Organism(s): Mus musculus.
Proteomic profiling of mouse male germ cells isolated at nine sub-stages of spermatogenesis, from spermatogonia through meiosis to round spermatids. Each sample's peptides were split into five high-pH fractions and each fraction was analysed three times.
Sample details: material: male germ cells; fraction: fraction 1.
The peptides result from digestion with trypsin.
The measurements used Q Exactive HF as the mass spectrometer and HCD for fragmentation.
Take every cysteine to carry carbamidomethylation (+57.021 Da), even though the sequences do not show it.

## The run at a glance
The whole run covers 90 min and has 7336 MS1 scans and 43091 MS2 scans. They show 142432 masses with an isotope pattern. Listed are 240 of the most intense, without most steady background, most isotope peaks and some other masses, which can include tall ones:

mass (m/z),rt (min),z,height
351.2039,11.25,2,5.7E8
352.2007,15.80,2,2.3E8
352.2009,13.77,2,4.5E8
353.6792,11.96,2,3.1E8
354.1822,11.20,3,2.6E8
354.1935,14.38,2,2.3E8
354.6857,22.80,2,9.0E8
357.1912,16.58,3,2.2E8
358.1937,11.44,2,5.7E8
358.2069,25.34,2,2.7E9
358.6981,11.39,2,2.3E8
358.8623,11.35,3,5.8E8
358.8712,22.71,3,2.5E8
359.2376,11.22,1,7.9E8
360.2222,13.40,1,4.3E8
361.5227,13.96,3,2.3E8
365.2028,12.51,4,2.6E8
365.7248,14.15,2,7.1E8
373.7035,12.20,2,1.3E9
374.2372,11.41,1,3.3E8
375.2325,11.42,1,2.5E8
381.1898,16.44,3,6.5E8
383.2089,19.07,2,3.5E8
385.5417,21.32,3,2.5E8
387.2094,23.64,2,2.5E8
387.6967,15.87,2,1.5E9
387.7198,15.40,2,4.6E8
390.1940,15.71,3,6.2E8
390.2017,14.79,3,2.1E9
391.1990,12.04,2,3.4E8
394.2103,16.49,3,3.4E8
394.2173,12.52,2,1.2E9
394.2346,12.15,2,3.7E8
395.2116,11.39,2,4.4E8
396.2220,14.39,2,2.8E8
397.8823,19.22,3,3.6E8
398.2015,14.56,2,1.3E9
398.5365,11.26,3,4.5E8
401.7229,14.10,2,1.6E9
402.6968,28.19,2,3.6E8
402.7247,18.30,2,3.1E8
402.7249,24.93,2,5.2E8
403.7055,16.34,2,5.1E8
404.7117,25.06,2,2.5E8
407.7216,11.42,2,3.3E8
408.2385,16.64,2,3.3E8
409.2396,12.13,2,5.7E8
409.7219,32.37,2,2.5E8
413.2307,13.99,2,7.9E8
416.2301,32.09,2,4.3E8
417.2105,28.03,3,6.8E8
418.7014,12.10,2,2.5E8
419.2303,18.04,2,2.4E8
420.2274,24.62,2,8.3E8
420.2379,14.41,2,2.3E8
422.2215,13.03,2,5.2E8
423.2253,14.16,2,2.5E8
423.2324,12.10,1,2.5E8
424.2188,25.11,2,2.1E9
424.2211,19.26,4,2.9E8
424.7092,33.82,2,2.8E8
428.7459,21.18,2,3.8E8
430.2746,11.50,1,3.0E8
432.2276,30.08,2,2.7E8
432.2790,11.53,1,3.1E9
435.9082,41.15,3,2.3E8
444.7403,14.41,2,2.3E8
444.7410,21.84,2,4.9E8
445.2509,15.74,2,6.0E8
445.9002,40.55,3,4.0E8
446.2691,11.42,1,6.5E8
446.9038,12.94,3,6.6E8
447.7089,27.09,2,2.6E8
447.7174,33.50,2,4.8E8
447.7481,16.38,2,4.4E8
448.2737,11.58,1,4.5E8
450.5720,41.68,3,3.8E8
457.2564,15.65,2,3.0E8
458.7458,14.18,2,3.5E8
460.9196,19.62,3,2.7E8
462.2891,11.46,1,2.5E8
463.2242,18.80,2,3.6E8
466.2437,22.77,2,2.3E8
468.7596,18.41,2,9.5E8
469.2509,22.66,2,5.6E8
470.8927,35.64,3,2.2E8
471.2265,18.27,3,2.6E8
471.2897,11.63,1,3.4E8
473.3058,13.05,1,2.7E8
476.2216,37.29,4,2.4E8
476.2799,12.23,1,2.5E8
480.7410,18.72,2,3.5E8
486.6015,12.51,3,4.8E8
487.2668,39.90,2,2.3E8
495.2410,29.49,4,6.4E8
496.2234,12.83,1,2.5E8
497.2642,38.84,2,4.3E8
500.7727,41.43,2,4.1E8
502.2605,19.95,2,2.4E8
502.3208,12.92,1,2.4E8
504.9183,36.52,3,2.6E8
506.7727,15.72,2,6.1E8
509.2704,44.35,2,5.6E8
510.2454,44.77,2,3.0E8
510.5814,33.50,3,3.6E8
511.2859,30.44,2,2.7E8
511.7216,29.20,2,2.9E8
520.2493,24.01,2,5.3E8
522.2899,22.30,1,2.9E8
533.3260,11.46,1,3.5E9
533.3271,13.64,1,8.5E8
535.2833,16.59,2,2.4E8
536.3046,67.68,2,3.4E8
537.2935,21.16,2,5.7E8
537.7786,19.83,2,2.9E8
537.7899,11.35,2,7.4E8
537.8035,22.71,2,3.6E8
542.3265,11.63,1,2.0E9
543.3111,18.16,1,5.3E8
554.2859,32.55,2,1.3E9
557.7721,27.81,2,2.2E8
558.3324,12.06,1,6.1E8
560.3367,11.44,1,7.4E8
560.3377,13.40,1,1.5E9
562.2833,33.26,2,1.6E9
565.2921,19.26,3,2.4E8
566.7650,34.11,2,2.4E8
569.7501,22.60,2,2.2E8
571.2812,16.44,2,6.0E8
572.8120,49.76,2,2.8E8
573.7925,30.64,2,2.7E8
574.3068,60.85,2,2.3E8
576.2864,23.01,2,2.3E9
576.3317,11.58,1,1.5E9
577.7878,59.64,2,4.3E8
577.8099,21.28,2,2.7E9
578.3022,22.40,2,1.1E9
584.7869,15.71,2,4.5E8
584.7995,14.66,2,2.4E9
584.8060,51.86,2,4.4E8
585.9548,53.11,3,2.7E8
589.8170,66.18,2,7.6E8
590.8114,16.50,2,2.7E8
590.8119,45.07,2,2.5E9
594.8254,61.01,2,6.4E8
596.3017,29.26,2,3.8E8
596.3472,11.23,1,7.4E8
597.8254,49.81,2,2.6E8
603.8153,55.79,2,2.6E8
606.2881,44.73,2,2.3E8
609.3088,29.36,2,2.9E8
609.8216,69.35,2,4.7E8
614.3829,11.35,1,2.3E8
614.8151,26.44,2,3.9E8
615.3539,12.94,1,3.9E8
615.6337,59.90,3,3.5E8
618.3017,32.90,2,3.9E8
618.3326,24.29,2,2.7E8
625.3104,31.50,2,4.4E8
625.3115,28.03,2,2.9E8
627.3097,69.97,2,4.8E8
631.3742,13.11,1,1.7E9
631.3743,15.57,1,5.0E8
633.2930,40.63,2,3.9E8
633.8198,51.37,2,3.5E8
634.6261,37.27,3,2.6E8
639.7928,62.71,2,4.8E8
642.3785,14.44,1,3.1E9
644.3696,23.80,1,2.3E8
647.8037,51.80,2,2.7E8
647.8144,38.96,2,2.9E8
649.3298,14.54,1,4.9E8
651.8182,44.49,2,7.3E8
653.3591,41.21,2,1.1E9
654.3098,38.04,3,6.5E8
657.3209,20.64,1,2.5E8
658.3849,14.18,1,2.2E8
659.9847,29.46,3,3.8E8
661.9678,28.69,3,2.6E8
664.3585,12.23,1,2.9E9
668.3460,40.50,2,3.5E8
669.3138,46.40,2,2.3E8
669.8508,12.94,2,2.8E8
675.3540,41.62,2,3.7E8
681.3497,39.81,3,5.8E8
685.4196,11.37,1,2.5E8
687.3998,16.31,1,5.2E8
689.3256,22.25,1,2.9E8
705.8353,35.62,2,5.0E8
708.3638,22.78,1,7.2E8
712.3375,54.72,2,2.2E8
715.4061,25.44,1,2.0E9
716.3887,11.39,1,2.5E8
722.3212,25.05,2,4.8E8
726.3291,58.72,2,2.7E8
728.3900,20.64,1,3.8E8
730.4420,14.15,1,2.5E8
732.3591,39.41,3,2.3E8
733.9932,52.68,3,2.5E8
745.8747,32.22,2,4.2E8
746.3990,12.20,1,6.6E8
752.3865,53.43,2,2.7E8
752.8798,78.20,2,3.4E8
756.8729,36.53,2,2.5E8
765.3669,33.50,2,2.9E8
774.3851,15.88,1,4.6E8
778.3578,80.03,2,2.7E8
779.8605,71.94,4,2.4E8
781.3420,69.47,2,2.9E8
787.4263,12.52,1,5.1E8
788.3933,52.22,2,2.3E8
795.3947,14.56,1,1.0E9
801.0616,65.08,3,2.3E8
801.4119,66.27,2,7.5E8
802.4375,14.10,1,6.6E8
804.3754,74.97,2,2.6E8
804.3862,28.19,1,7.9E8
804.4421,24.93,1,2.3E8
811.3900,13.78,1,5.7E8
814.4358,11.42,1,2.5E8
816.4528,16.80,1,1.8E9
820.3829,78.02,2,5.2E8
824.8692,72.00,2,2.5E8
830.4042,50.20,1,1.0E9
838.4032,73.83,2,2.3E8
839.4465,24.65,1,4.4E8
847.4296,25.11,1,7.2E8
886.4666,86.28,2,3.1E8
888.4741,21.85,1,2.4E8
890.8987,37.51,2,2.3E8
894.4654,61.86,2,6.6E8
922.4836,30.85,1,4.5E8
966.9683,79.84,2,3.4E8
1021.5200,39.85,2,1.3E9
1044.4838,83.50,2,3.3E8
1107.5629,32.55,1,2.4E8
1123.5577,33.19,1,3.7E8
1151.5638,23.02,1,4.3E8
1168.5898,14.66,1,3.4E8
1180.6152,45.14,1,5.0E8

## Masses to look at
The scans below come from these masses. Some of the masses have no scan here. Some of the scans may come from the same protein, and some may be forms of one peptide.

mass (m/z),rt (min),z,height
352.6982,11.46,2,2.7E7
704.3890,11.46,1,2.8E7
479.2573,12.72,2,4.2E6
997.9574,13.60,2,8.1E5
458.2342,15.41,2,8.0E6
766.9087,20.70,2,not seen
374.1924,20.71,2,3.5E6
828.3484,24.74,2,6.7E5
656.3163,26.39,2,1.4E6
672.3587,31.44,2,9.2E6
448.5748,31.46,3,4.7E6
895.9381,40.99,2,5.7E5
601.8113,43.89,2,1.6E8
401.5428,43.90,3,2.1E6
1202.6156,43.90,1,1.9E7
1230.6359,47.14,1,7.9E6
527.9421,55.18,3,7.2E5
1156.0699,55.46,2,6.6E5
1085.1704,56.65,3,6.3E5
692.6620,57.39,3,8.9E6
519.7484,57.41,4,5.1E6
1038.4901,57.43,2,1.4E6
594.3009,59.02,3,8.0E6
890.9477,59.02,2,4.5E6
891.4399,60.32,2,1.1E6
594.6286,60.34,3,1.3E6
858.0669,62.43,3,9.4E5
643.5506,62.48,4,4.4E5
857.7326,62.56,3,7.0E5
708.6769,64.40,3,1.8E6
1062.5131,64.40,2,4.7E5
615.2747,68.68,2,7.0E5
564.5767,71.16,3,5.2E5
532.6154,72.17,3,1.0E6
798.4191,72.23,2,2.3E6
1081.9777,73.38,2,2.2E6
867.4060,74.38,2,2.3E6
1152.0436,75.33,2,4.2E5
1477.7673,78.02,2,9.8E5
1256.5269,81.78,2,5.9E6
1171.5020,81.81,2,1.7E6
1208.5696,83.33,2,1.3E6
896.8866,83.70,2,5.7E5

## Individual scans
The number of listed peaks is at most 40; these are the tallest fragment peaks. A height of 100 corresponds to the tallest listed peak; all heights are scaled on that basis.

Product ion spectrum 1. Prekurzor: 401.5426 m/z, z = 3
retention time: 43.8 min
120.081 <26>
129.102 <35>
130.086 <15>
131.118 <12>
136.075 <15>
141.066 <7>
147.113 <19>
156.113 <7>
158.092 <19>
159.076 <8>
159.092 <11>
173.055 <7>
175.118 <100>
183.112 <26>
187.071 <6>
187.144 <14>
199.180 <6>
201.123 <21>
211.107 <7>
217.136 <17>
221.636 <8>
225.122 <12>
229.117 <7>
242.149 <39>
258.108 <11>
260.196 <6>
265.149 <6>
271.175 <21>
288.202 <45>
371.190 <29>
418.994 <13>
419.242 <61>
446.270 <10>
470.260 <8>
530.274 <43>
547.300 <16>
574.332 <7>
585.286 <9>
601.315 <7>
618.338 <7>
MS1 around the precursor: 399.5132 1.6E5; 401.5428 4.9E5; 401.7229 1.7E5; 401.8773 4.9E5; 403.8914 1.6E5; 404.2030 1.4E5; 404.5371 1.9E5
Peak assignments:
- y1+, 175.118
- y2+, 288.202
- y3+, 419.242
- y4+, 547.300
- y5+, 618.338
- b2+, 242.149
- b3+, 371.190
- b4+, 470.260
- b5+, 585.286
- y1-NH3+, 158.092
- y2-NH3+, 271.175
- y4-NH3+, 530.274
- y5-NH3+, 601.315
- b2-NH3+, 225.122
- DA-CO internal, 159.076
- DA internal, 187.071
- EV-CO internal, 201.123
- EV-H2O internal, 211.107
- EV internal, 229.117
- QE internal, 258.108
Peptide: IQEVDAQMLR (prob. 99%)
From: Cytochrome b-c1 complex subunit 1, mitochondrial (Uqcrc1, Q9CZ13)

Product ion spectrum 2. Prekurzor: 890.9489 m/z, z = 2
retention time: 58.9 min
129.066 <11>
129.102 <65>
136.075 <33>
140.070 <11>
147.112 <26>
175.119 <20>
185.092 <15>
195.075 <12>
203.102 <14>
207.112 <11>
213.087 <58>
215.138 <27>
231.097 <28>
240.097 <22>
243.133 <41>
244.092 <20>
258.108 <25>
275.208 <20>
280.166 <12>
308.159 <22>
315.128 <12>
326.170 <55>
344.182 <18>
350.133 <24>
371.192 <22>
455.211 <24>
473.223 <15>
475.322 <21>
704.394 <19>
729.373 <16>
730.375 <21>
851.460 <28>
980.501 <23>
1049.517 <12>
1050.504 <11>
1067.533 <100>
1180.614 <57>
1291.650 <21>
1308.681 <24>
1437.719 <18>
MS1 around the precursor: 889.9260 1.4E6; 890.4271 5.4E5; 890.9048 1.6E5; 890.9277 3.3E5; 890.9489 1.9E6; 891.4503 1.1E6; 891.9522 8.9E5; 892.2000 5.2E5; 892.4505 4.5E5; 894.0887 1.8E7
Peak assignments:
- y1+, 147.112
- y2+, 275.208
- y4+, 475.322
- y6+, 704.394
- y7+, 851.460
- y8+, 980.501
- y9+, 1067.533
- y10+, 1180.614
- y11+, 1308.681
- y12+, 1437.719
- b2+, 231.097
- b3+, 344.182
- b4+, 473.223
- y1-H2O+, 129.102
- y9-H2O+, 1049.517
- y9-NH3+, 1050.504
- y11-NH3+, 1291.650
- b2-H2O+, 213.087
- b3-H2O+, 326.170
- b4-H2O+, 455.211
- a2+, 203.102
- TL internal, 215.138
- EQ-H2O internal, 240.097
- LE internal, 243.133
- EQ internal, 258.108
- LEQ internal, 371.192
Peptide: ETLEQLSEFNDSLKK (prob. 99%)
From: Protein LZIC (Lzic, Q8K3C3)

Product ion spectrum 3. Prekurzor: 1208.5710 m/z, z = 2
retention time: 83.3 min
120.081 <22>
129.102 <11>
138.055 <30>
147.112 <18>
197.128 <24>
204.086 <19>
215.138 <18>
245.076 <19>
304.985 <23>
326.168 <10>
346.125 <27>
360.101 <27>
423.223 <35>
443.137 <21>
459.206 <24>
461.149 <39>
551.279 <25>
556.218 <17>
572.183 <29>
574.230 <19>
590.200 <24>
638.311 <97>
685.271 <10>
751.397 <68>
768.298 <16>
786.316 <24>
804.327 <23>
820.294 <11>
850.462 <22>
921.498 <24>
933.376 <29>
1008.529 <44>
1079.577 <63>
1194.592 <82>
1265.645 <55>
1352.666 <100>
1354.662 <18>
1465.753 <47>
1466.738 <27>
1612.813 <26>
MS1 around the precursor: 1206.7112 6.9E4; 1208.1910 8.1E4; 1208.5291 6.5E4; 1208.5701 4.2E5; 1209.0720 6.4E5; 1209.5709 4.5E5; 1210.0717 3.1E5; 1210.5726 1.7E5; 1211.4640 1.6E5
Peak assignments:
- y1+, 147.112
- y3+, 423.223
- y4+, 551.279
- y5+, 638.311
- y6+, 751.397
- y7+, 850.462
- y8+, 921.498
- y9+, 1008.529
- y10+, 1079.577
- y11+, 1194.592
- y12+, 1265.645
- y13+, 1352.666
- y14+, 1465.753
- y15+, 1612.813
- b2+, 215.138
- b4+, 459.206
- b5+, 574.230
- b7+, 804.327
- y1-H2O+, 129.102
- b2-H2O+, 197.128
- b3-H2O+, 326.168
- b5-H2O+, 556.218
- b6-H2O+, 685.271
- b7-H2O+, 786.316
- b8-H2O+, 933.376
- ED internal, 245.076
- TED internal, 346.125
- EDD internal, 360.101
- TEDD internal, 461.149
- imm. F, 120.081
Peptide: LTEDDETFLSAN(+0.98)ASAVLSQFEK (prob. 99%)
From: Protein LZIC (Lzic, Q8K3C3)

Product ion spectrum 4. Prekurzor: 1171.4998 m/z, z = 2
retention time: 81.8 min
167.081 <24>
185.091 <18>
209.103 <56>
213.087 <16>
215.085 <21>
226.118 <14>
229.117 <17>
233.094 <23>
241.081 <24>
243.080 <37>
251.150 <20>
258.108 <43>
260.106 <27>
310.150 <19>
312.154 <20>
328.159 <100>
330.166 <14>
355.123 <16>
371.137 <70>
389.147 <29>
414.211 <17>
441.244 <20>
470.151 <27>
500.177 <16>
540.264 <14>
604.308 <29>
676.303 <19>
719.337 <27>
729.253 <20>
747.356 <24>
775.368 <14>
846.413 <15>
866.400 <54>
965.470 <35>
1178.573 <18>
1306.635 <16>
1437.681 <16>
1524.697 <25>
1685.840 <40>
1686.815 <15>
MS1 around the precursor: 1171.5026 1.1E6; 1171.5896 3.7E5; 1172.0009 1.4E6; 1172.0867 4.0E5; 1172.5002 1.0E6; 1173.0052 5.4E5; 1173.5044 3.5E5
Peak assignments:
- y3+, 328.159
- y4+, 441.244
- y5+, 604.308
- y6+, 719.337
- y7+, 866.400
- y8+, 965.470
- y10+, 1178.573
- y11+, 1306.635
- y12+, 1437.681
- y13+, 1524.697
- b3+, 389.147
- y3-H2O+, 310.150
- b2-H2O+, 243.080
- b3-H2O+, 371.137
- b4-H2O+, 500.177
- b6-H2O+, 729.253
- a2+, 233.094
- HA internal, 209.103
- LH internal, 251.150
- QE internal, 258.108
- MQ internal, 260.106
- YLH internal, 414.211
Peptide: EMQENDASMQNVVFDYLHAT (prob. 99%)
From: Cytochrome b-c1 complex subunit 1, mitochondrial (Uqcrc1, Q9CZ13)

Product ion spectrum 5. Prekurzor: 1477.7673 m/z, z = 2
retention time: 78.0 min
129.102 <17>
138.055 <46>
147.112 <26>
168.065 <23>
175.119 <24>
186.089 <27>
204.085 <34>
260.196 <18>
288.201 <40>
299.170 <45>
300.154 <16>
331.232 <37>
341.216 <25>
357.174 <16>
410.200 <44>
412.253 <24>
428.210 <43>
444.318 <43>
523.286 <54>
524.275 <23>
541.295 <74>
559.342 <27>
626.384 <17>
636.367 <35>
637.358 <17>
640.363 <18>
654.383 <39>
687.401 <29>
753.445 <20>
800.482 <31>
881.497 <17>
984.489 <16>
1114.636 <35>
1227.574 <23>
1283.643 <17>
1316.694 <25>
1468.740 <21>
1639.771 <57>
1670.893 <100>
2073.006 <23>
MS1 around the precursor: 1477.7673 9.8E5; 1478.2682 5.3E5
Peak assignments:
- y1+, 147.112
- y2+, 260.196
- y3+, 331.232
- y4+, 444.318
- y5+, 559.342
- y6+, 687.401
- y7+, 800.482
- y10+, 1114.636
- y12+, 1316.694
- y15+, 1670.893
- y19+, 2073.006
- b3+, 300.154
- b4+, 428.210
- b5+, 541.295
- b6+, 654.383
- b7+, 753.445
- b8+, 881.497
- b12+, 1283.643
- y1-H2O+, 129.102
- y18-H2O++, 984.489
- b4-H2O+, 410.200
- b5-H2O+, 523.286
- b5-NH3+, 524.275
- b6-H2O+, 636.367
- b6-NH3+, 637.358
- a6+, 626.384
- p-NH3++, 1468.740
- IGQ internal, 299.170
- IVQ internal, 341.216
- IQD internal, 357.174
- IGQL internal, 412.253
Peptide: EIGQLIVQSAEDPEKSDSQVIQDIALK as its M+1 isotope (prob. 99%)
From: DENN domain-containing protein 10 (Dennd10, Q9D8N2)

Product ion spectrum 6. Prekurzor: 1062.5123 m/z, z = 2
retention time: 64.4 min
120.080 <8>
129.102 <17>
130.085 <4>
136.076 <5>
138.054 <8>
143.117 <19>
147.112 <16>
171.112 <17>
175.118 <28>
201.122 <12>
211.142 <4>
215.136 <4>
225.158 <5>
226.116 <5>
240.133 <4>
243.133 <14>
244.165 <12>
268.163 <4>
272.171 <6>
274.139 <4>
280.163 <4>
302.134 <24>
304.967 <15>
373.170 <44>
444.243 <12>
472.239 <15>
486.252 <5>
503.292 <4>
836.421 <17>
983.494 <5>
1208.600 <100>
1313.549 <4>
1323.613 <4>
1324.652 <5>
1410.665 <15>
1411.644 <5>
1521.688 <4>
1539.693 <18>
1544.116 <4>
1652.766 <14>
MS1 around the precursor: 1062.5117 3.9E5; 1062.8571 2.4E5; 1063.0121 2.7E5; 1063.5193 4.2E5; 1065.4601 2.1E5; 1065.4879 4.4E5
Peak assignments:
- y1+, 175.118
- y4+, 503.292
- y7+, 836.421
- y8+, 983.494
- y10+, 1208.600
- y11+, 1323.613
- y12+, 1410.665
- y13+, 1539.693
- y14+, 1652.766
- b2+, 171.112
- b4+, 373.170
- b5+, 472.239
- y13-H2O+, 1521.688
- b3-H2O+, 240.133
- a2+, 143.117
- a5+, 444.243
- LE-CO internal, 215.136
- PQ internal, 226.116
- LE internal, 243.133
- VSD internal, 302.134
- imm. F, 120.080
Peptide: AVSDVLESDPQFGFEEAKR (prob. 99%)
From: 4'-phosphopantetheine phosphatase (Pank4, Q80YV4)

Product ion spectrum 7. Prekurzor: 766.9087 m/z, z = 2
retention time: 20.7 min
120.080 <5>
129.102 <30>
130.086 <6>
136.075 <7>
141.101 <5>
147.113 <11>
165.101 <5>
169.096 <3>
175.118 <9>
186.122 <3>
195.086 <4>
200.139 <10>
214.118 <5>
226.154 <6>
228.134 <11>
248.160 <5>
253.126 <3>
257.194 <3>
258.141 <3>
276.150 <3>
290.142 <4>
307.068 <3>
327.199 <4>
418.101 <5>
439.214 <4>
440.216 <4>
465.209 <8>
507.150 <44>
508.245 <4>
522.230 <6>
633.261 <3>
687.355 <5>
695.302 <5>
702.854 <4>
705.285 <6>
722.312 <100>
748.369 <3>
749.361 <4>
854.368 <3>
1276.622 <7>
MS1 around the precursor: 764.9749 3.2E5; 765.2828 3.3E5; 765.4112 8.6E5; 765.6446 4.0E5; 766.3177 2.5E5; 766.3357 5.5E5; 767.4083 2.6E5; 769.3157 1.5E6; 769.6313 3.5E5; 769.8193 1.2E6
Peak assignments:
- y1+, 147.113
- y2+, 248.160
- y12+, 1276.622
- y13++, 702.854
- b2+, 257.194
- y1-H2O+, 129.102
- y1-NH3+, 130.086
Peptide: KKGPSTVTDLEETK (prob. 90%)
From: AP-2 complex subunit alpha-2 (Ap2a2, P17427)

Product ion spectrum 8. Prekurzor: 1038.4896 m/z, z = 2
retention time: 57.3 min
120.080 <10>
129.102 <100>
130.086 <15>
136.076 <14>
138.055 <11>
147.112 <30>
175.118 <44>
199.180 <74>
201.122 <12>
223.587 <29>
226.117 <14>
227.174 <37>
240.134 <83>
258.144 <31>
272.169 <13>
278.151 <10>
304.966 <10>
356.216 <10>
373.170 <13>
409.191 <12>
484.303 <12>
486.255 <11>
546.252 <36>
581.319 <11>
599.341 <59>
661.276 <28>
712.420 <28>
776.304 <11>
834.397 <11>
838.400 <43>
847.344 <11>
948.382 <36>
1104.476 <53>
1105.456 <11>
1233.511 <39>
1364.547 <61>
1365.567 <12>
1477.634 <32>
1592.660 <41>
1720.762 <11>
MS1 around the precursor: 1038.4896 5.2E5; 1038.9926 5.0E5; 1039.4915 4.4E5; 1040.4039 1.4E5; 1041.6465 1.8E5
Peak assignments:
- y1+, 147.112
- y2+, 278.151
- y3+, 409.191
- y4+, 546.252
- y5+, 661.276
- y6+, 776.304
- y7+, 847.344
- y8+, 948.382
- y10+, 1104.476
- y11+, 1233.511
- y12+, 1364.547
- y13+, 1477.634
- y14+, 1592.660
- y15+, 1720.762
- b2+, 227.174
- b3+, 356.216
- b5+, 599.341
- b6+, 712.420
- b15++, 834.397
- y1-H2O+, 129.102
- y1-NH3+, 130.086
- b5-H2O+, 581.319
- a2+, 199.180
- VT internal, 201.122
- EK-H2O internal, 240.134
- EK internal, 258.144
- EKD internal, 373.170
- IEKD internal, 486.255
Peptide: IIEKDIMEGVTADDHMMK (prob. 99%)
From: DBIRD complex subunit ZNF326 (Znf326, O88291)

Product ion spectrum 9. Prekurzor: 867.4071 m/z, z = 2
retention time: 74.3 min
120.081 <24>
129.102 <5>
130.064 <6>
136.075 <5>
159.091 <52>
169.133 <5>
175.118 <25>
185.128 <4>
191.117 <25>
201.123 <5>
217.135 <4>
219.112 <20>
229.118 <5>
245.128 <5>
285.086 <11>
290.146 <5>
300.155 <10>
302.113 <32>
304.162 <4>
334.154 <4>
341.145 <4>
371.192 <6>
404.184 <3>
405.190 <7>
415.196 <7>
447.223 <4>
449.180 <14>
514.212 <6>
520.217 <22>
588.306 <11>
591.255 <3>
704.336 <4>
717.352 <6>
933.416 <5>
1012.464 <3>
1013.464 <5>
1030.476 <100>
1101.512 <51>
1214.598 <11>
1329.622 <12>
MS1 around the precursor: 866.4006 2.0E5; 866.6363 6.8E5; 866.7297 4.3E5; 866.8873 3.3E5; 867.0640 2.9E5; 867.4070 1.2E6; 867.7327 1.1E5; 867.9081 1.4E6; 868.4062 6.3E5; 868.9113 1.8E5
Peak assignments:
- y1+, 175.118
- y2+, 290.146
- y3+, 404.184
- y5+, 588.306
- y6+, 717.352
- y8+, 933.416
- y9+, 1030.476
- y10+, 1101.512
- y11+, 1214.598
- y12+, 1329.622
- b2+, 219.112
- b3+, 405.190
- b4+, 520.217
- b6+, 704.336
- y9-H2O+, 1012.464
- a2+, 191.117
- IA internal, 185.128
- DI-CO internal, 201.123
- DI internal, 229.118
- DIA internal, 300.155
- WD internal, 302.113
- FW internal, 334.154
- WDI internal, 415.196
- FWD internal, 449.180
- PSEEA internal, 514.212
- imm. F, 120.081
- imm. W, 159.091
Peptide: AFWDIAPSEEAINDR (prob. 99%)
From: Pleckstrin homology domain containing, family G (with RhoGef domain) member 4 (Plekhg4, A0A1L1SU27)

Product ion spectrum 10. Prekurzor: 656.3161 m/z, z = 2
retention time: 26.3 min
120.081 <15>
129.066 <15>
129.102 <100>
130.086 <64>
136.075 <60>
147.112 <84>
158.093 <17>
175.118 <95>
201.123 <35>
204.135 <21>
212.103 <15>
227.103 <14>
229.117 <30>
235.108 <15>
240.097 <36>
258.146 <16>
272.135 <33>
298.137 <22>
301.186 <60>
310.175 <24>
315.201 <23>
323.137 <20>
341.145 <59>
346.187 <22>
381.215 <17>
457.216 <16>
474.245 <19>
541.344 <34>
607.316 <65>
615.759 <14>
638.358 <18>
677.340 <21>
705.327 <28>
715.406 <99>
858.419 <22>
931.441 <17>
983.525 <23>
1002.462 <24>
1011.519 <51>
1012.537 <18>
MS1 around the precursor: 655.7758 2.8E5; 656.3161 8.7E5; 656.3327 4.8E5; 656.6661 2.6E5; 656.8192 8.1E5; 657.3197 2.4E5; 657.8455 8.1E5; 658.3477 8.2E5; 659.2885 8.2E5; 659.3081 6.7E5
Peak assignments:
- y1+, 147.112
- y2+, 310.175
- y3+, 381.215
- y5+, 607.316
- y7+, 858.419
- b2+, 240.097
- b3+, 341.145
- b6+, 705.327
- b8+, 931.441
- b9+, 1002.462
- y1-H2O+, 129.102
- y1-NH3+, 130.086
- b3-H2O+, 323.137
- b8-H2O++, 457.216
- a2+, 212.103
- PEA internal, 298.137
- imm. Y, 136.075
Peptide: (-17.03)-QQTLNHPEAYK (prob. 99%)
From: DBIRD complex subunit ZNF326 (Znf326, O88291)

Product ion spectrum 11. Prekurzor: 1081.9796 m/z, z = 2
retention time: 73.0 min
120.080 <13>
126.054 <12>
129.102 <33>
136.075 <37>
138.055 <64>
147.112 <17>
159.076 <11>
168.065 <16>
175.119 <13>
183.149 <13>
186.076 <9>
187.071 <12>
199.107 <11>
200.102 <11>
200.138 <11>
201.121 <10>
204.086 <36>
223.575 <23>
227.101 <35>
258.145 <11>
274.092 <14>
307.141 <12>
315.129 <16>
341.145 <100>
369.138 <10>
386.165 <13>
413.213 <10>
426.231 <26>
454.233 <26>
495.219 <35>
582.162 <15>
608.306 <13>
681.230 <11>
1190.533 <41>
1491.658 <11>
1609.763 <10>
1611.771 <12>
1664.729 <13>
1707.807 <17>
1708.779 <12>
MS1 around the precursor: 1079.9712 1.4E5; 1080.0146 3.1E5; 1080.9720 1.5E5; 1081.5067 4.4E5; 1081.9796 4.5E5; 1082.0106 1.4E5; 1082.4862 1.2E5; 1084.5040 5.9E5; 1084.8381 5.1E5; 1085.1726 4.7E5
Peak assignments:
- y1+, 147.112
- y3+, 413.213
- y10+, 1190.533
- y14+, 1664.729
- b2+, 187.071
- b3+, 315.129
- b4+, 386.165
- y1-H2O+, 129.102
- y2-H2O+, 258.145
- b4-NH3+, 369.138
- a2+, 159.076
- imm. Y, 136.075
Peptide: N(+0.98)AQAIEDMVGYAQETQHEK (prob. 85%); none of these (prob. 15%)
From: 26S proteasome non-ATPase regulatory subunit 1 (Psmd1, Q3TXS7)

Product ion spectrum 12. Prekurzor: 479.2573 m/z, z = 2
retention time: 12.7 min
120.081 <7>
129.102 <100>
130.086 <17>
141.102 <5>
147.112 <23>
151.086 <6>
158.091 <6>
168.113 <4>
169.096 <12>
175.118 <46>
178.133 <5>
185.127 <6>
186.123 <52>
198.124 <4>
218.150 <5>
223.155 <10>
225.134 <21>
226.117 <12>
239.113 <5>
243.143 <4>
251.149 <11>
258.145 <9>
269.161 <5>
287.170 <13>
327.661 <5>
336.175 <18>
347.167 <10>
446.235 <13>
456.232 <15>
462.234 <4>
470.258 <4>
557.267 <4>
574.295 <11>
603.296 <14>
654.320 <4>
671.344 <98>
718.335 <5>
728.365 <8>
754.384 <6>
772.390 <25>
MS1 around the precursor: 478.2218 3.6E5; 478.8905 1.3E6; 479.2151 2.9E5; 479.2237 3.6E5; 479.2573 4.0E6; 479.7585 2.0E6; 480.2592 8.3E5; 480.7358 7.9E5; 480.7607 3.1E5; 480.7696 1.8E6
Peak assignments:
- y1+, 175.118
- y3+, 347.167
- y4+, 446.235
- y5+, 574.295
- y6+, 671.344
- y6++, 336.175
- y7+, 772.390
- b2+, 186.123
- b3+, 287.170
- y1-NH3+, 158.091
- y5-NH3+, 557.267
- y6-NH3+, 654.320
- y6-NH3++, 327.661
- y7-H2O+, 754.384
- b2-H2O+, 168.113
- b2-NH3+, 169.096
- b3-H2O+, 269.161
- p-H2O++, 470.258
- PQ-CO internal, 198.124
- PQ internal, 226.117
Peptide: GKTPQVGDR (prob. 99%)
From: Cell division cycle and apoptosis regulator protein 1 (Ccar1, Q8CH18)

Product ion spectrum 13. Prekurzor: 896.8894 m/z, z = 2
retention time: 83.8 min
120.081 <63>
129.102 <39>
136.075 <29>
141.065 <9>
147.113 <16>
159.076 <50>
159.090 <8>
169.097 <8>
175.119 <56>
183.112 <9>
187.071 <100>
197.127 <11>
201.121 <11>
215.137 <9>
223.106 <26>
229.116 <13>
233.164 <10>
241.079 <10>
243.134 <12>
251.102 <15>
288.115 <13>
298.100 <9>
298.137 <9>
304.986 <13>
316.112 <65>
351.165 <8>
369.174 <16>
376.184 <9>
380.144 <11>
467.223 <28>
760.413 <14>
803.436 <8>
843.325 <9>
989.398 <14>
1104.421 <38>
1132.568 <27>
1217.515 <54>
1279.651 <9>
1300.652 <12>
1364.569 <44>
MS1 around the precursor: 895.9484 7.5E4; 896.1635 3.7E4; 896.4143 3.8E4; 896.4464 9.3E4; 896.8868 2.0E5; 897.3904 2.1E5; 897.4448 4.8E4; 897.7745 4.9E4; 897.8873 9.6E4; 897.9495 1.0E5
Peak assignments:
- y1+, 175.119
- y3+, 467.223
- y7+, 989.398
- y8+, 1104.421
- y9+, 1217.515
- y10+, 1364.569
- b2+, 187.071
- b3+, 316.112
- b3-H2O+, 298.100
- a2+, 159.076
- a3+, 288.115
- LD-CO internal, 201.121
- EI-CO internal, 215.137
- LD internal, 229.116
- EI internal, 243.134
- FLD internal, 376.184
- imm. F, 120.081
- imm. Y, 136.075
Peptide: GEEIFLDMFEDEYR (prob. 99%)
From: Protein CLEC16A (Clec16a, Q80U30)

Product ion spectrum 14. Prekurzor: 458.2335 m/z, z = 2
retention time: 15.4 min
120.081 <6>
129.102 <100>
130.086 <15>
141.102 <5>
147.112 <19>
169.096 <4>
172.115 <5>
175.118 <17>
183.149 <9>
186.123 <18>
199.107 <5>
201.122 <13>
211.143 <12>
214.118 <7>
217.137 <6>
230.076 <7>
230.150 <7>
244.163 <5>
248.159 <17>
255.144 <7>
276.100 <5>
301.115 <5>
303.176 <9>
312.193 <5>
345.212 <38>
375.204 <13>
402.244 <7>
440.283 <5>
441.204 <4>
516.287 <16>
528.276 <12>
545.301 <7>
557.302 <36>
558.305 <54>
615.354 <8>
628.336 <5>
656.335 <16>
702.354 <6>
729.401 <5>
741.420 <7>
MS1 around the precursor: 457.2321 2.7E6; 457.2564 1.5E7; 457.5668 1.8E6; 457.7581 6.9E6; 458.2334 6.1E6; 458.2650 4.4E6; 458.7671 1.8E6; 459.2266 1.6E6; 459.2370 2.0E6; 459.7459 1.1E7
Peak assignments:
- y1+, 175.118
- y3+, 303.176
- y4+, 402.244
- y5+, 516.287
- y6+, 615.354
- y7+, 729.401
- b3+, 301.115
Peptide: AN(+0.98)NVNVGAR (prob. 90%)
From: Ribonuclease H2 subunit B (Rnaseh2b, Q80ZV0)

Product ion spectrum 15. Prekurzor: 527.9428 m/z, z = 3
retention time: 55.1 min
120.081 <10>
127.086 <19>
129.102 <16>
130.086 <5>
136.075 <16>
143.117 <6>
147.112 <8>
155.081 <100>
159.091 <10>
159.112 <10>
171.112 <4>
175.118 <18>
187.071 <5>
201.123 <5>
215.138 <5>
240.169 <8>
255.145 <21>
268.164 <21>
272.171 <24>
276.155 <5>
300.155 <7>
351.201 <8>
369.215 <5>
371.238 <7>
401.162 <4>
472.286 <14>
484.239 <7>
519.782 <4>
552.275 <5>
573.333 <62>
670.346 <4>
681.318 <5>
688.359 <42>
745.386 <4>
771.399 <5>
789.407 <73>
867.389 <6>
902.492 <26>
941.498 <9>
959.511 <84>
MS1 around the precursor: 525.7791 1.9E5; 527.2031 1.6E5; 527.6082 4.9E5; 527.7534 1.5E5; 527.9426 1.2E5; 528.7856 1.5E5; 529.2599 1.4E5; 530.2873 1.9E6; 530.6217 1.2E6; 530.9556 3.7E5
Peak assignments: none made
Peptide: unidentified

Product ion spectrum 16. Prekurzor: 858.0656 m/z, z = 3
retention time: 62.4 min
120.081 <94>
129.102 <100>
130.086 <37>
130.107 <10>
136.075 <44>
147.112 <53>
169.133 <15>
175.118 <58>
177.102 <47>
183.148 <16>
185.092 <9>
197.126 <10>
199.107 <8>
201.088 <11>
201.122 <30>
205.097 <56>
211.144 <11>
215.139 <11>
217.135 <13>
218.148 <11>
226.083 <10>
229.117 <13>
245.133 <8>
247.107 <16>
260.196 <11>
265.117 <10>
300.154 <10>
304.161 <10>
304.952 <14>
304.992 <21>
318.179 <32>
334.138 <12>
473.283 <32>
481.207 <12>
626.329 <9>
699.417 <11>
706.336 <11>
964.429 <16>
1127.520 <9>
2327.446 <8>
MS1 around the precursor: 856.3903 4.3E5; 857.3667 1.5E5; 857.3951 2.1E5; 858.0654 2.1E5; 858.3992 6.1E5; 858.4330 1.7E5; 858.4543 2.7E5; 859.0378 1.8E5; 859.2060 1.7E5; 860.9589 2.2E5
Peak assignments:
- y1+, 147.112
- y2+, 218.148
- y7+, 706.336
- y9+, 964.429
- y20++, 1127.520
- b2+, 205.097
- b3+, 318.179
- y1-H2O+, 129.102
- y1-NH3+, 130.086
- y2-NH3+, 201.122
- a2+, 177.102
- AE internal, 201.088
- IM-CO internal, 217.135
- EV internal, 229.117
- IM internal, 245.133
- AEV internal, 300.154
- imm. F, 120.081
- y1-H2O+ isotope, 130.107
Peptide: GFIMAEVMKDEDLKEESSENAAK as its M+1 isotope (prob. 90%)
From: Nrf1 protein (Nrf1, Q99K73)

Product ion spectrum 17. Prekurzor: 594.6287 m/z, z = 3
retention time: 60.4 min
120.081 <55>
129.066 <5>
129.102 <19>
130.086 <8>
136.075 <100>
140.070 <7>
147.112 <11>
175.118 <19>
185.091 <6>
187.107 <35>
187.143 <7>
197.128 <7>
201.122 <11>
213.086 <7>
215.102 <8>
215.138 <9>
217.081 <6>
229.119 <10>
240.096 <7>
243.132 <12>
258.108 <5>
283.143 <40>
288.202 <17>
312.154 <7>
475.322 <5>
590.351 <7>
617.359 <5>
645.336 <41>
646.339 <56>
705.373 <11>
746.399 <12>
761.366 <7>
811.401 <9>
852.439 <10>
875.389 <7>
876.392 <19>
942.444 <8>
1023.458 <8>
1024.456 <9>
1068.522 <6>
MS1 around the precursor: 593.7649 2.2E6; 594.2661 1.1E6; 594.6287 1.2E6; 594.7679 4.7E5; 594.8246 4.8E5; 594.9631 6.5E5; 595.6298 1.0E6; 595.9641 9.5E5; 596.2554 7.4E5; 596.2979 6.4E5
Compared with scan 2, this peptide measures about 0.98 Da heavier. The peaks in common include that scan's y1+ and y4+. Shifted by that mass: that scan's y6+ to 705.373, y7+ to 852.439, y9+ to 1068.522.
Peak assignments:
- y1+, 147.112
- y4+, 475.322
- y5+, 590.351
- y6+, 705.373
- y7+, 852.439
- y9+, 1068.522
- y1-H2O+, 129.102
- y1-NH3+, 130.086
- y11-H2O++, 646.339
- b2-H2O+, 213.086
- imm. F, 120.081
Peptide: ETLEQLSEFN(+0.98)DSLKK (prob. 90%)
From: Protein LZIC (Lzic, Q8K3C3)

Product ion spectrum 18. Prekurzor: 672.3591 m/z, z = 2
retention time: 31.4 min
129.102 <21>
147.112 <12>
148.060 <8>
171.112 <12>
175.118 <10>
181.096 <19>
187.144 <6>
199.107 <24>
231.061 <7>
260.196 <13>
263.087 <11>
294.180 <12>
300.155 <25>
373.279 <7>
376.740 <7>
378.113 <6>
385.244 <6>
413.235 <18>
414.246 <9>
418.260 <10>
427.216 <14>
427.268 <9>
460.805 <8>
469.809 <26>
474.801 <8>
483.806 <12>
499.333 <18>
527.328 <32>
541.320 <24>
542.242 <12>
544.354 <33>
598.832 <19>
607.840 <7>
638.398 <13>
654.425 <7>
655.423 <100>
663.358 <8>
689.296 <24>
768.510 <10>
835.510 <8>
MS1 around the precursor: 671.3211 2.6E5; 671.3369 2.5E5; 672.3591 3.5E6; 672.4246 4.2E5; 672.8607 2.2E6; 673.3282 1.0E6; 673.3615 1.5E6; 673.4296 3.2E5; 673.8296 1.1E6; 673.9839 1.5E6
Peak assignments:
- y1+, 148.060
- y2+, 263.087
- y3+, 378.113
- y6+, 689.296
- b4+, 414.246
- b5+, 527.328
- b6+, 655.423
- b7++, 376.740
- b8++, 427.268
- b9++, 483.806
- b10++, 541.320
- b11++, 598.832
- b6-NH3+, 638.398
- b8-H2O+, 835.510
- b8-H2O++, 418.260
- b9-H2O++, 474.801
- a5+, 499.333
- p-H2O++, 663.358
- PT-CO internal, 171.112
- PT-H2O internal, 181.096
- PT internal, 199.107
- DD internal, 231.061
- PTID internal, 427.216
- PTIDD internal, 542.242
Peptide: RGVTIKPTIDDE (prob. 99%)
From: Eukaryotic translation initiation factor 2 subunit 3, Y-linked (Eif2s3y, Q9Z0N2)

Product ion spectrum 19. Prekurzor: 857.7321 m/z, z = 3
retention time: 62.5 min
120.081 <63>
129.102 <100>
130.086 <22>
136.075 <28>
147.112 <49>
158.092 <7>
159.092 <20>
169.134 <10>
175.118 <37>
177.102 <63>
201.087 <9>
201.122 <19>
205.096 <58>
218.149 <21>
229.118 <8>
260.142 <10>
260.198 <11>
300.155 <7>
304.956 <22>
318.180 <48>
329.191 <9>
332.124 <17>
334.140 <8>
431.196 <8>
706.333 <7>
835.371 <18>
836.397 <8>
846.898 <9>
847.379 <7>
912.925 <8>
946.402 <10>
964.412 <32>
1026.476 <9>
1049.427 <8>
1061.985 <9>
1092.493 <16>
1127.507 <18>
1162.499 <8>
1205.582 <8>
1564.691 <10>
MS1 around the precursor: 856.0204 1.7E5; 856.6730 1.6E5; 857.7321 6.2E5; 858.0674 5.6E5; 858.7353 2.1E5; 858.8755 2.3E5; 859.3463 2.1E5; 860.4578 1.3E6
Peak assignments:
- y1+, 147.112
- y2+, 218.149
- y7+, 706.333
- y8+, 835.371
- y9+, 964.412
- y11+, 1205.582
- y14+, 1564.691
- y15++, 846.898
- y18++, 1026.476
- y19++, 1061.985
- y20++, 1127.507
- b2+, 205.096
- b3+, 318.180
- y1-H2O+, 129.102
- y1-NH3+, 130.086
- y2-NH3+, 201.122
- y9-H2O+, 946.402
- a2+, 177.102
- AE internal, 201.087
- EV internal, 229.118
- MK internal, 260.142
- AEV internal, 300.155
- MAE internal, 332.124
- MAEV internal, 431.196
- imm. F, 120.081
Peptide: GFIMAEVMKDEDLKEESSENAAK (prob. 99%)
From: Nrf1 protein (Nrf1, Q99K73)

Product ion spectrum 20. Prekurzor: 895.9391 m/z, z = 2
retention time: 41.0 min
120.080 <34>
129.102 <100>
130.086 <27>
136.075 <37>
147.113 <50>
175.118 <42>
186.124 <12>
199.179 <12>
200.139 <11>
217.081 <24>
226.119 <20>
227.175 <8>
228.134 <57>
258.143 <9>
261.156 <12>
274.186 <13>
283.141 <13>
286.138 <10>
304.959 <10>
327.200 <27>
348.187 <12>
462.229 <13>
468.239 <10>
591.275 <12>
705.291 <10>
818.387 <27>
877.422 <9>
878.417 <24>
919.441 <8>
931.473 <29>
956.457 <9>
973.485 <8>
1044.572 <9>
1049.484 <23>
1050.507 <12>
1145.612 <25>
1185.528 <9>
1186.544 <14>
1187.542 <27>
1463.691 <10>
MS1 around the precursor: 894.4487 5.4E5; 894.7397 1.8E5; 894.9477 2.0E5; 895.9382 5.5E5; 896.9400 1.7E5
Peak assignments:
- y1+, 147.113
- y2+, 261.156
- y3+, 348.187
- y4+, 462.229
- y5+, 591.275
- y7+, 818.387
- y8+, 931.473
- y9+, 1044.572
- y10+, 1145.612
- b2+, 217.081
- b9+, 973.485
- y1-H2O+, 129.102
- y1-NH3+, 130.086
- b9-NH3+, 956.457
Peptide: TDEDGKTILNLENSNK (prob. 99%)
From: Cell division cycle and apoptosis regulator protein 1 (Ccar1, Q8CH18)

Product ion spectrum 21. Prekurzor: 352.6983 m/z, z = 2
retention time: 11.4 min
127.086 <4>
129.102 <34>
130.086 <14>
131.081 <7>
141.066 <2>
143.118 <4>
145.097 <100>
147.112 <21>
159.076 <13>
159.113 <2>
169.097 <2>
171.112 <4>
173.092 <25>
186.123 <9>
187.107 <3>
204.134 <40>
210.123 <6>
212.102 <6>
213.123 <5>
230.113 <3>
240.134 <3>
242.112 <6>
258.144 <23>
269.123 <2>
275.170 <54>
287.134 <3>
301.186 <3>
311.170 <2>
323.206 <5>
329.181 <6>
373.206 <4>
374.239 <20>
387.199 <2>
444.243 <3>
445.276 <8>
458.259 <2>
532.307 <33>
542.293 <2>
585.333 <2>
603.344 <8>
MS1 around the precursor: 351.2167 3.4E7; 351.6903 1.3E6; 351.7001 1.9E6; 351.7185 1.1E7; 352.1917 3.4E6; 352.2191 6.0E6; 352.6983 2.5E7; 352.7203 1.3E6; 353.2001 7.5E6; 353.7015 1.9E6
Peak assignments:
- y1+, 147.112
- y2+, 204.134
- y3+, 275.170
- y4+, 374.239
- y5+, 445.276
- y6+, 532.307
- y7+, 603.344
- b2+, 173.092
- y1-H2O+, 129.102
- y1-NH3+, 130.086
- y2-H2O+, 186.123
- y2-NH3+, 187.107
- y3-NH3+, 258.144
- y7-H2O+, 585.333
- b3-H2O+, 242.112
- a2+, 145.097
- AS-CO internal, 131.081
- AS-H2O internal, 141.066
- AV-CO internal, 143.118
- AS internal, 159.076
- AV internal, 171.112
- ASA-H2O internal, 212.102
- ASA internal, 230.113
- ASAV internal, 329.181
Peptide: TASAVAGK (prob. 99%)
From: 26S proteasome non-ATPase regulatory subunit 1 (Psmd1, Q3TXS7)

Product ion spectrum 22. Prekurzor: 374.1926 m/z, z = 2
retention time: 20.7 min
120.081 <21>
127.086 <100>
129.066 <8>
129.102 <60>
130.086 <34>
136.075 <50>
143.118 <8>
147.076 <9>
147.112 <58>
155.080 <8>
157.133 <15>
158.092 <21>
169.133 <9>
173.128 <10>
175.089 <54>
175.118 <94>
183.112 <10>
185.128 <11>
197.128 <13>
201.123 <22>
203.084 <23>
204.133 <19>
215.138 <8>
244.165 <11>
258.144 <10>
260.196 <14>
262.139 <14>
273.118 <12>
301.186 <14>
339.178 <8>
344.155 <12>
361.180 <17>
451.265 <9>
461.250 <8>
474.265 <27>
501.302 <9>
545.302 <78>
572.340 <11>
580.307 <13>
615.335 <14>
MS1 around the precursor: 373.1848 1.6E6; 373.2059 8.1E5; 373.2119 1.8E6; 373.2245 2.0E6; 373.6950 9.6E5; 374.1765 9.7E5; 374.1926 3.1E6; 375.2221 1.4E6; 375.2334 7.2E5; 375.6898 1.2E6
Peak assignments:
- y1+, 175.118
- y3+, 361.180
- y4+, 474.265
- y5+, 545.302
- b2+, 203.084
- y1-NH3+, 158.092
- y2-NH3+, 273.118
- y3-NH3+, 344.155
- a2+, 175.089
Peptide: AMALADR (prob. 99%)
From: ATP-dependent RNA helicase DDX55 (Ddx55, Q6ZPL9)

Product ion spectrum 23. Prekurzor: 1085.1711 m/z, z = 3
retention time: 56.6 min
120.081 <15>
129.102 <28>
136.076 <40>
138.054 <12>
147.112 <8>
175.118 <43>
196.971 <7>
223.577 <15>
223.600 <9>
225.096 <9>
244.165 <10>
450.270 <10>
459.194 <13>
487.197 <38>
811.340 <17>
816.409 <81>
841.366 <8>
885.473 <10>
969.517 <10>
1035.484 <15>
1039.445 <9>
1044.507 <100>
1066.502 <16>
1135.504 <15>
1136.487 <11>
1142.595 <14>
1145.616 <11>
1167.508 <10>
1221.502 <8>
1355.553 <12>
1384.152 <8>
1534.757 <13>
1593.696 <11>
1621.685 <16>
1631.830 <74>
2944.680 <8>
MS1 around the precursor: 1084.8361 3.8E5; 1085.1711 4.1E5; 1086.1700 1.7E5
Peak assignments:
- y1+, 175.118
- y10+, 1145.616
- y13+, 1534.757
- y14+, 1631.830
- y14++, 816.409
- b4+, 487.197
- b14+, 1621.685
- b14++, 811.340
- a4+, 459.194
- a14+, 1593.696
- imm. F, 120.081
- imm. Y, 136.076
Peptide: SFDHPGKDVEQDHEPPYEISVQEEITAR as its M+1 isotope (prob. 60%); none of these (prob. 40%)
From: 4'-phosphopantetheine phosphatase (Pank4, Q80YV4), if the peptide is right

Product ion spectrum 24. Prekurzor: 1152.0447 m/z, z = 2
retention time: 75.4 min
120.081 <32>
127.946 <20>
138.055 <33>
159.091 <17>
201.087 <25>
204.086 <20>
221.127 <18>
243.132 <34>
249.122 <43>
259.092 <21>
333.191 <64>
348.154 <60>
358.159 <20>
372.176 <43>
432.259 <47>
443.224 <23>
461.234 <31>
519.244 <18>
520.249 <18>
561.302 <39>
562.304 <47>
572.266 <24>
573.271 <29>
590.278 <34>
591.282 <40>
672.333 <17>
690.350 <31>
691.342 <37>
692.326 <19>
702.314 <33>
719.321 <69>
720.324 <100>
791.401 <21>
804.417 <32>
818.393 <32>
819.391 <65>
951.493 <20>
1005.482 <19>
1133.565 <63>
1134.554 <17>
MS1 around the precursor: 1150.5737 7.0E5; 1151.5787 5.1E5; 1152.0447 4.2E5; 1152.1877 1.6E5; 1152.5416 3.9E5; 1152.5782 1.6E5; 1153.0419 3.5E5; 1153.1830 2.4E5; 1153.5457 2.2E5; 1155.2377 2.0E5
Peak assignments:
- b2+, 249.122
- a2+, 221.127
- imm. F, 120.081
Peptide: TFVLADTNKDEEFVEEFNR (prob. 60%); none of these (prob. 40%)
From: E3 ubiquitin-protein ligase XIAP (Xiap, Q60989), if the peptide is right

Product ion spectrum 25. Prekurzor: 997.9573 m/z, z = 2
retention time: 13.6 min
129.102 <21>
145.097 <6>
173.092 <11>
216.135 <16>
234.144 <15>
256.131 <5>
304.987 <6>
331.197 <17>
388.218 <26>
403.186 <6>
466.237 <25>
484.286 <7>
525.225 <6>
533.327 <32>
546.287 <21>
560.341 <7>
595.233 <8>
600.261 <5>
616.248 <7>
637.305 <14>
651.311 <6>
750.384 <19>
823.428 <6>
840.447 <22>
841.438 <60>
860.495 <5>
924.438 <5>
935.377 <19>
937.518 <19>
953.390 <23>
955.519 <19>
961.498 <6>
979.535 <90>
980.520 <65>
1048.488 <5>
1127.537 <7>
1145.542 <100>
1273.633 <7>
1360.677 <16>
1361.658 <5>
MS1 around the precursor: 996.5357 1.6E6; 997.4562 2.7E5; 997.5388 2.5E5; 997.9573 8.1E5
Peak assignments:
- y2+, 234.144
- y3+, 331.197
- y4+, 388.218
- y6+, 546.287
- y11+, 1048.488
- y12+, 1145.542
- y13+, 1273.633
- y14+, 1360.677
- b2+, 173.092
- b4+, 403.186
- y1-H2O+, 129.102
- y2-H2O+, 216.135
- y12-H2O+, 1127.537
- b3-H2O+, 256.131
- a2+, 145.097
- PGTTQD internal, 600.261
Peptide: TATECASKPGTTQDSAGPSK as its M+1 isotope (prob. 99%)
From: Replication termination factor 2 (Rtf2, Q99K95)

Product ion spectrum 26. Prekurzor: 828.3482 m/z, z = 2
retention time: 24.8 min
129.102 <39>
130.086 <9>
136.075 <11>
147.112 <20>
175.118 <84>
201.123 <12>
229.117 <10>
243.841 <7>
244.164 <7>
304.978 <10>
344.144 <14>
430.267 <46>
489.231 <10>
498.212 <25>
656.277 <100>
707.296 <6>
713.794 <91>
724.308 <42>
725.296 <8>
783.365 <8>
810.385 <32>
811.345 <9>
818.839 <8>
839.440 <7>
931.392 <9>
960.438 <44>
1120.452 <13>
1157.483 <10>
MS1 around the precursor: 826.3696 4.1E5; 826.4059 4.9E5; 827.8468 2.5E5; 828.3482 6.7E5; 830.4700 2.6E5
Peak assignments:
- y1+, 175.118
- y3+, 498.212
- y5+, 724.308
- y7++, 489.231
- y10++, 656.277
- y11++, 713.794
- b2+, 229.117
- b3+, 344.144
- b8+, 931.392
- b10+, 1157.483
- y7-NH3+, 960.438
- y8-NH3+, 1120.452
- a2+, 201.123
- p-H2O++, 818.839
- imm. Y, 136.075
Peptide: LDDSSCPRPECYR as its M+1 isotope (prob. 99%)
From: Eukaryotic translation initiation factor 2 subunit 3, Y-linked (Eif2s3y, Q9Z0N2)

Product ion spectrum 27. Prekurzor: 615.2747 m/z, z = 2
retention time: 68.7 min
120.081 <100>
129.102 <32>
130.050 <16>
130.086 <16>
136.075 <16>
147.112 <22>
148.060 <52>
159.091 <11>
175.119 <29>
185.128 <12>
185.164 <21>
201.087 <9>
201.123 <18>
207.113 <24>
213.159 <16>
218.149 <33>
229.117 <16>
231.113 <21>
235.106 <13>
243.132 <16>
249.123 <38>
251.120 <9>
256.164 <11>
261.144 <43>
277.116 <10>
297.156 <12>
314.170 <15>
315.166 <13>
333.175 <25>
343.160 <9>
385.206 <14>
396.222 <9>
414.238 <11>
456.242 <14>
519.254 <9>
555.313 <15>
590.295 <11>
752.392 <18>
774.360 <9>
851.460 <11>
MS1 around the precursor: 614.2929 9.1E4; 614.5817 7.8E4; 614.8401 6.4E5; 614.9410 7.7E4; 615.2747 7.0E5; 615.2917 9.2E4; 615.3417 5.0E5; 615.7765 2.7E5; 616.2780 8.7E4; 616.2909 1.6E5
Peak assignments:
- y1+, 147.112
- y2+, 218.149
- y3+, 333.175
- y4+, 519.254
- y5+, 590.295
- b2+, 277.116
- y1-H2O+, 129.102
- y1-NH3+, 130.086
- y2-NH3+, 201.123
- y3-H2O+, 315.166
- a2+, 249.123
- imm. F, 120.081
- imm. W, 159.091
Peptide: EFSFEAWN(+0.98)AK (prob. 99%)
From: General transcription factor II-I (Gtf2i, Q9ESZ8)

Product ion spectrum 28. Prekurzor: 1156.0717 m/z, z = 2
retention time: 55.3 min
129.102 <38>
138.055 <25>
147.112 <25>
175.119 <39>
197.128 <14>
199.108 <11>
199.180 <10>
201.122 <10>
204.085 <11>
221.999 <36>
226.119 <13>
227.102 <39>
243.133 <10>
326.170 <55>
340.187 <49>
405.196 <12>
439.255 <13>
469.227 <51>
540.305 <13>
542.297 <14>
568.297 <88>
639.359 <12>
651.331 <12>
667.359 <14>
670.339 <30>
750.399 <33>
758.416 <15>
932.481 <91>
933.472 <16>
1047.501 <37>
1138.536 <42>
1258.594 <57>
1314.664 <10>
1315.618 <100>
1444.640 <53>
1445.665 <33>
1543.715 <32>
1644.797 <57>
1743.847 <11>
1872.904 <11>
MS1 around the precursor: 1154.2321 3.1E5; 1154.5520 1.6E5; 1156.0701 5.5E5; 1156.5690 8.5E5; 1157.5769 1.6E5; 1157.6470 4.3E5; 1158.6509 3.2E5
Peak assignments:
- y1+, 175.119
- y7+, 758.416
- y9+, 932.481
- y10+, 1047.501
- y12+, 1258.594
- y13+, 1315.618
- y14+, 1444.640
- y15+, 1543.715
- y16+, 1644.797
- y17+, 1743.847
- y18+, 1872.904
- b2+, 197.128
- b3+, 326.170
- b4+, 439.255
- b5+, 568.297
- b6+, 667.359
- b7-H2O+, 750.399
- a5+, 540.305
- PE-CO internal, 199.108
- VT internal, 201.122
- PQ internal, 226.119
- PE internal, 227.102
- EI internal, 243.133
- PEI internal, 340.187
- PEIE internal, 469.227
Peptide: VPEIEVTVEGPNN(+0.98)SSPQTSAVR (prob. 95%)
From: General transcription factor II-I (Gtf2i, Q9ESZ8)

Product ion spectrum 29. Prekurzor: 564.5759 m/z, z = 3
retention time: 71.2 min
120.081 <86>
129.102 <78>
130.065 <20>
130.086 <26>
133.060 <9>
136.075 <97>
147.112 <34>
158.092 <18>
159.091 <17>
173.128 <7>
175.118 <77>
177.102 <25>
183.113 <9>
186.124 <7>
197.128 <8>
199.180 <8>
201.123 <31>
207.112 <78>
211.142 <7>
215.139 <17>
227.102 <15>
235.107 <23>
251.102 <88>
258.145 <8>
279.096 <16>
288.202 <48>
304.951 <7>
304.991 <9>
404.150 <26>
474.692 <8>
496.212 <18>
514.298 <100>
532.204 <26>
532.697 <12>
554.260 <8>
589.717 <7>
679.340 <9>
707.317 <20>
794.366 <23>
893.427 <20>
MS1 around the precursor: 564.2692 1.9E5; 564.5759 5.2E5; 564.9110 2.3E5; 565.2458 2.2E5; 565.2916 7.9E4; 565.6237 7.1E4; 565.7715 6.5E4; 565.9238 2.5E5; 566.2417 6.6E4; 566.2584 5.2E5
Peak assignments:
- y1+, 175.118
- y2+, 288.202
- y4+, 514.298
- y12++, 707.317
- b2+, 279.096
- y1-NH3+, 158.092
- a2+, 251.102
- YA-CO internal, 207.112
- PE internal, 227.102
- YA internal, 235.107
- imm. Y, 136.075
Peptide: DYAAYNVLDDPELR + a calcium ion in place of two protons (+37.947 Da) (site open) (prob. 40%); none of these (prob. 60%)
From: Glutaredoxin-related protein 5, mitochondrial (Glrx5, Q80Y14), if the peptide is right

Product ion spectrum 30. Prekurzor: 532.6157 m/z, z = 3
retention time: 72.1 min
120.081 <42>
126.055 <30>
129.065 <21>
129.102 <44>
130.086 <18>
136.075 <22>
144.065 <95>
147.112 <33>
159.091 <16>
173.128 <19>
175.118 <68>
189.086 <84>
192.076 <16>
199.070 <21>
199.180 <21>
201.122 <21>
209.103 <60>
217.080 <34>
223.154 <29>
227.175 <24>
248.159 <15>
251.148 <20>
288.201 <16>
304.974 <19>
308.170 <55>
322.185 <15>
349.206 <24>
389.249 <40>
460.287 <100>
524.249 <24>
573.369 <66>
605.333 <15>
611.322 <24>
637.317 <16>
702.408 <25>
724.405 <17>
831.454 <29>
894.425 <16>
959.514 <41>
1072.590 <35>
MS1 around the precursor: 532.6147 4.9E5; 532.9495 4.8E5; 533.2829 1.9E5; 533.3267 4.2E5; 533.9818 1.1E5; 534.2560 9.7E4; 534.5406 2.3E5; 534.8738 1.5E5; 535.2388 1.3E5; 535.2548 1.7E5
Peak assignments:
- y1+, 175.118
- y2+, 288.201
- y3+, 389.249
- y4+, 460.287
- y5+, 573.369
- y6+, 702.408
- y7+, 831.454
- y8+, 959.514
- y9+, 1072.590
- y10++, 605.333
- b2+, 217.080
- b5+, 524.249
- b8+, 894.425
- b2-H2O+, 199.070
- a2+, 189.086
- TV-CO internal, 173.128
- TV internal, 201.122
- AH internal, 209.103
- HI-CO internal, 223.154
- HI internal, 251.148
- VAH internal, 308.170
- AHI internal, 322.185
Peptide: DTVAHIQEELATLR (prob. 99%)
From: SUN domain-containing protein 2 (Sun2, Q8BJS4)

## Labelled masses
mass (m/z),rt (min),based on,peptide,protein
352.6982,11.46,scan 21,TASAVAGK,Psmd1
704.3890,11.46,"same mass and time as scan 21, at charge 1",TASAVAGK,Psmd1
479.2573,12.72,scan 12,GKTPQVGDR,Ccar1
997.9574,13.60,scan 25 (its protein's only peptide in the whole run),TATECASKPGTTQDSAGPSK as its M+1 isotope,Rtf2 (rests on one peptide)
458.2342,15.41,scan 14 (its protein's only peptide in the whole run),AN(+0.98)NVNVGAR,Rnaseh2b (rests on one peptide)
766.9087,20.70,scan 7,KKGPSTVTDLEETK,Ap2a2
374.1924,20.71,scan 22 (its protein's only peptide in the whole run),AMALADR,Ddx55 (rests on one peptide)
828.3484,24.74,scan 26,LDDSSCPRPECYR as its M+1 isotope,Eif2s3y
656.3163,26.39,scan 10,(-17.03)-QQTLNHPEAYK,Znf326
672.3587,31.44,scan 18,RGVTIKPTIDDE,Eif2s3y
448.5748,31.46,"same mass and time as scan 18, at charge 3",RGVTIKPTIDDE,Eif2s3y
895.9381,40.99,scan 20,TDEDGKTILNLENSNK,Ccar1
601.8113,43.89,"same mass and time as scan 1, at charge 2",IQEVDAQMLR,Uqcrc1
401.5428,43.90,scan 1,IQEVDAQMLR,Uqcrc1
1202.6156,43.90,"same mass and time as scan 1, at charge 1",IQEVDAQMLR,Uqcrc1
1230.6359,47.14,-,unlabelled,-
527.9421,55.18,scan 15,unlabelled,-
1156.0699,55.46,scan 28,VPEIEVTVEGPNN(+0.98)SSPQTSAVR,Gtf2i
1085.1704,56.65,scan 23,SFDHPGKDVEQDHEPPYEISVQEEITAR as its M+1 isotope (uncertain),"Pank4, if the peptide is right"
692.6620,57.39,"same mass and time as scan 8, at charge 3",IIEKDIMEGVTADDHMMK,Znf326
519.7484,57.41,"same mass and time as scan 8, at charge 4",IIEKDIMEGVTADDHMMK,Znf326
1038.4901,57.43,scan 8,IIEKDIMEGVTADDHMMK,Znf326
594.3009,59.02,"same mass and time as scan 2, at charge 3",ETLEQLSEFNDSLKK,Lzic
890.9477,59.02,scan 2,ETLEQLSEFNDSLKK,Lzic
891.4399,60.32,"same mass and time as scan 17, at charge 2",ETLEQLSEFN(+0.98)DSLKK,Lzic
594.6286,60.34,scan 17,ETLEQLSEFN(+0.98)DSLKK,Lzic
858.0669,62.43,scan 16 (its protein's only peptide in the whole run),GFIMAEVMKDEDLKEESSENAAK as its M+1 isotope,Nrf1 (rests on one peptide)
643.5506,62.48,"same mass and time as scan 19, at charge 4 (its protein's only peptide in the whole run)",GFIMAEVMKDEDLKEESSENAAK,Nrf1 (rests on one peptide)
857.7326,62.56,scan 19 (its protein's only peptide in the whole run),GFIMAEVMKDEDLKEESSENAAK,Nrf1 (rests on one peptide)
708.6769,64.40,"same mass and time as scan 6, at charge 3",AVSDVLESDPQFGFEEAKR,Pank4
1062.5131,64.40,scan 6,AVSDVLESDPQFGFEEAKR,Pank4
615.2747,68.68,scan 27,EFSFEAWN(+0.98)AK,Gtf2i
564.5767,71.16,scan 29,DYAAYNVLDDPELR with a calcium ion in place of two protons (+37.947 Da) (unlocalised) (only a guess),"Glrx5, if the peptide is right"
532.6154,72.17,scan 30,DTVAHIQEELATLR,Sun2
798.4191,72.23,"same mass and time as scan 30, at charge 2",DTVAHIQEELATLR,Sun2
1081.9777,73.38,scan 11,N(+0.98)AQAIEDMVGYAQETQHEK,Psmd1
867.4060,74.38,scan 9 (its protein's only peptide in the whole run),AFWDIAPSEEAINDR,Plekhg4 (rests on one peptide)
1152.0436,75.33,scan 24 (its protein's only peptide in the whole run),TFVLADTNKDEEFVEEFNR (uncertain),"Xiap, if the peptide is right (rests on one peptide)"
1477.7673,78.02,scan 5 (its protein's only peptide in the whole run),EIGQLIVQSAEDPEKSDSQVIQDIALK as its M+1 isotope,Dennd10 (rests on one peptide)
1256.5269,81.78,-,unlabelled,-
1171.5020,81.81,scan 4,EMQENDASMQNVVFDYLHAT,Uqcrc1
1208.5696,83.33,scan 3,LTEDDETFLSAN(+0.98)ASAVLSQFEK,Lzic
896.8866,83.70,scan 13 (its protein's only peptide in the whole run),GEEIFLDMFEDEYR,Clec16a (rests on one peptide)

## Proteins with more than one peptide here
- Scans 1 and 4: 2 peptides of Cytochrome b-c1 complex subunit 1, mitochondrial (Uqcrc1, Q9CZ13). These scans cover residues 171-190 and 433-442 of its 480 residues.
- Scans 2, 3 and 17: 2 peptides of Protein LZIC (Lzic, Q8K3C3). These scans cover residues 48-62 and 145-166 of its 190 residues.
- Scans 8 and 10: 2 peptides of DBIRD complex subunit ZNF326 (Znf326, O88291). These scans cover residues 373-401 of its 580 residues.
- Scans 11 and 21: 2 peptides of 26S proteasome non-ATPase regulatory subunit 1 (Psmd1, Q3TXS7). These scans cover residues 303-310 and 525-543 of its 953 residues.
- Scans 12 and 20: 2 peptides of Cell division cycle and apoptosis regulator protein 1 (Ccar1, Q8CH18). These scans cover residues 174-182 and 1058-1073 of its 1146 residues.
- Scans 18 and 26: 2 peptides of Eukaryotic translation initiation factor 2 subunit 3, Y-linked (Eif2s3y, Q9Z0N2). These scans cover residues 91-103 and 461-472 of its 472 residues.
- Scans 27 and 28: 2 peptides of General transcription factor II-I (Gtf2i, Q9ESZ8). These scans cover residues 681-702 and 720-729 of its 998 residues.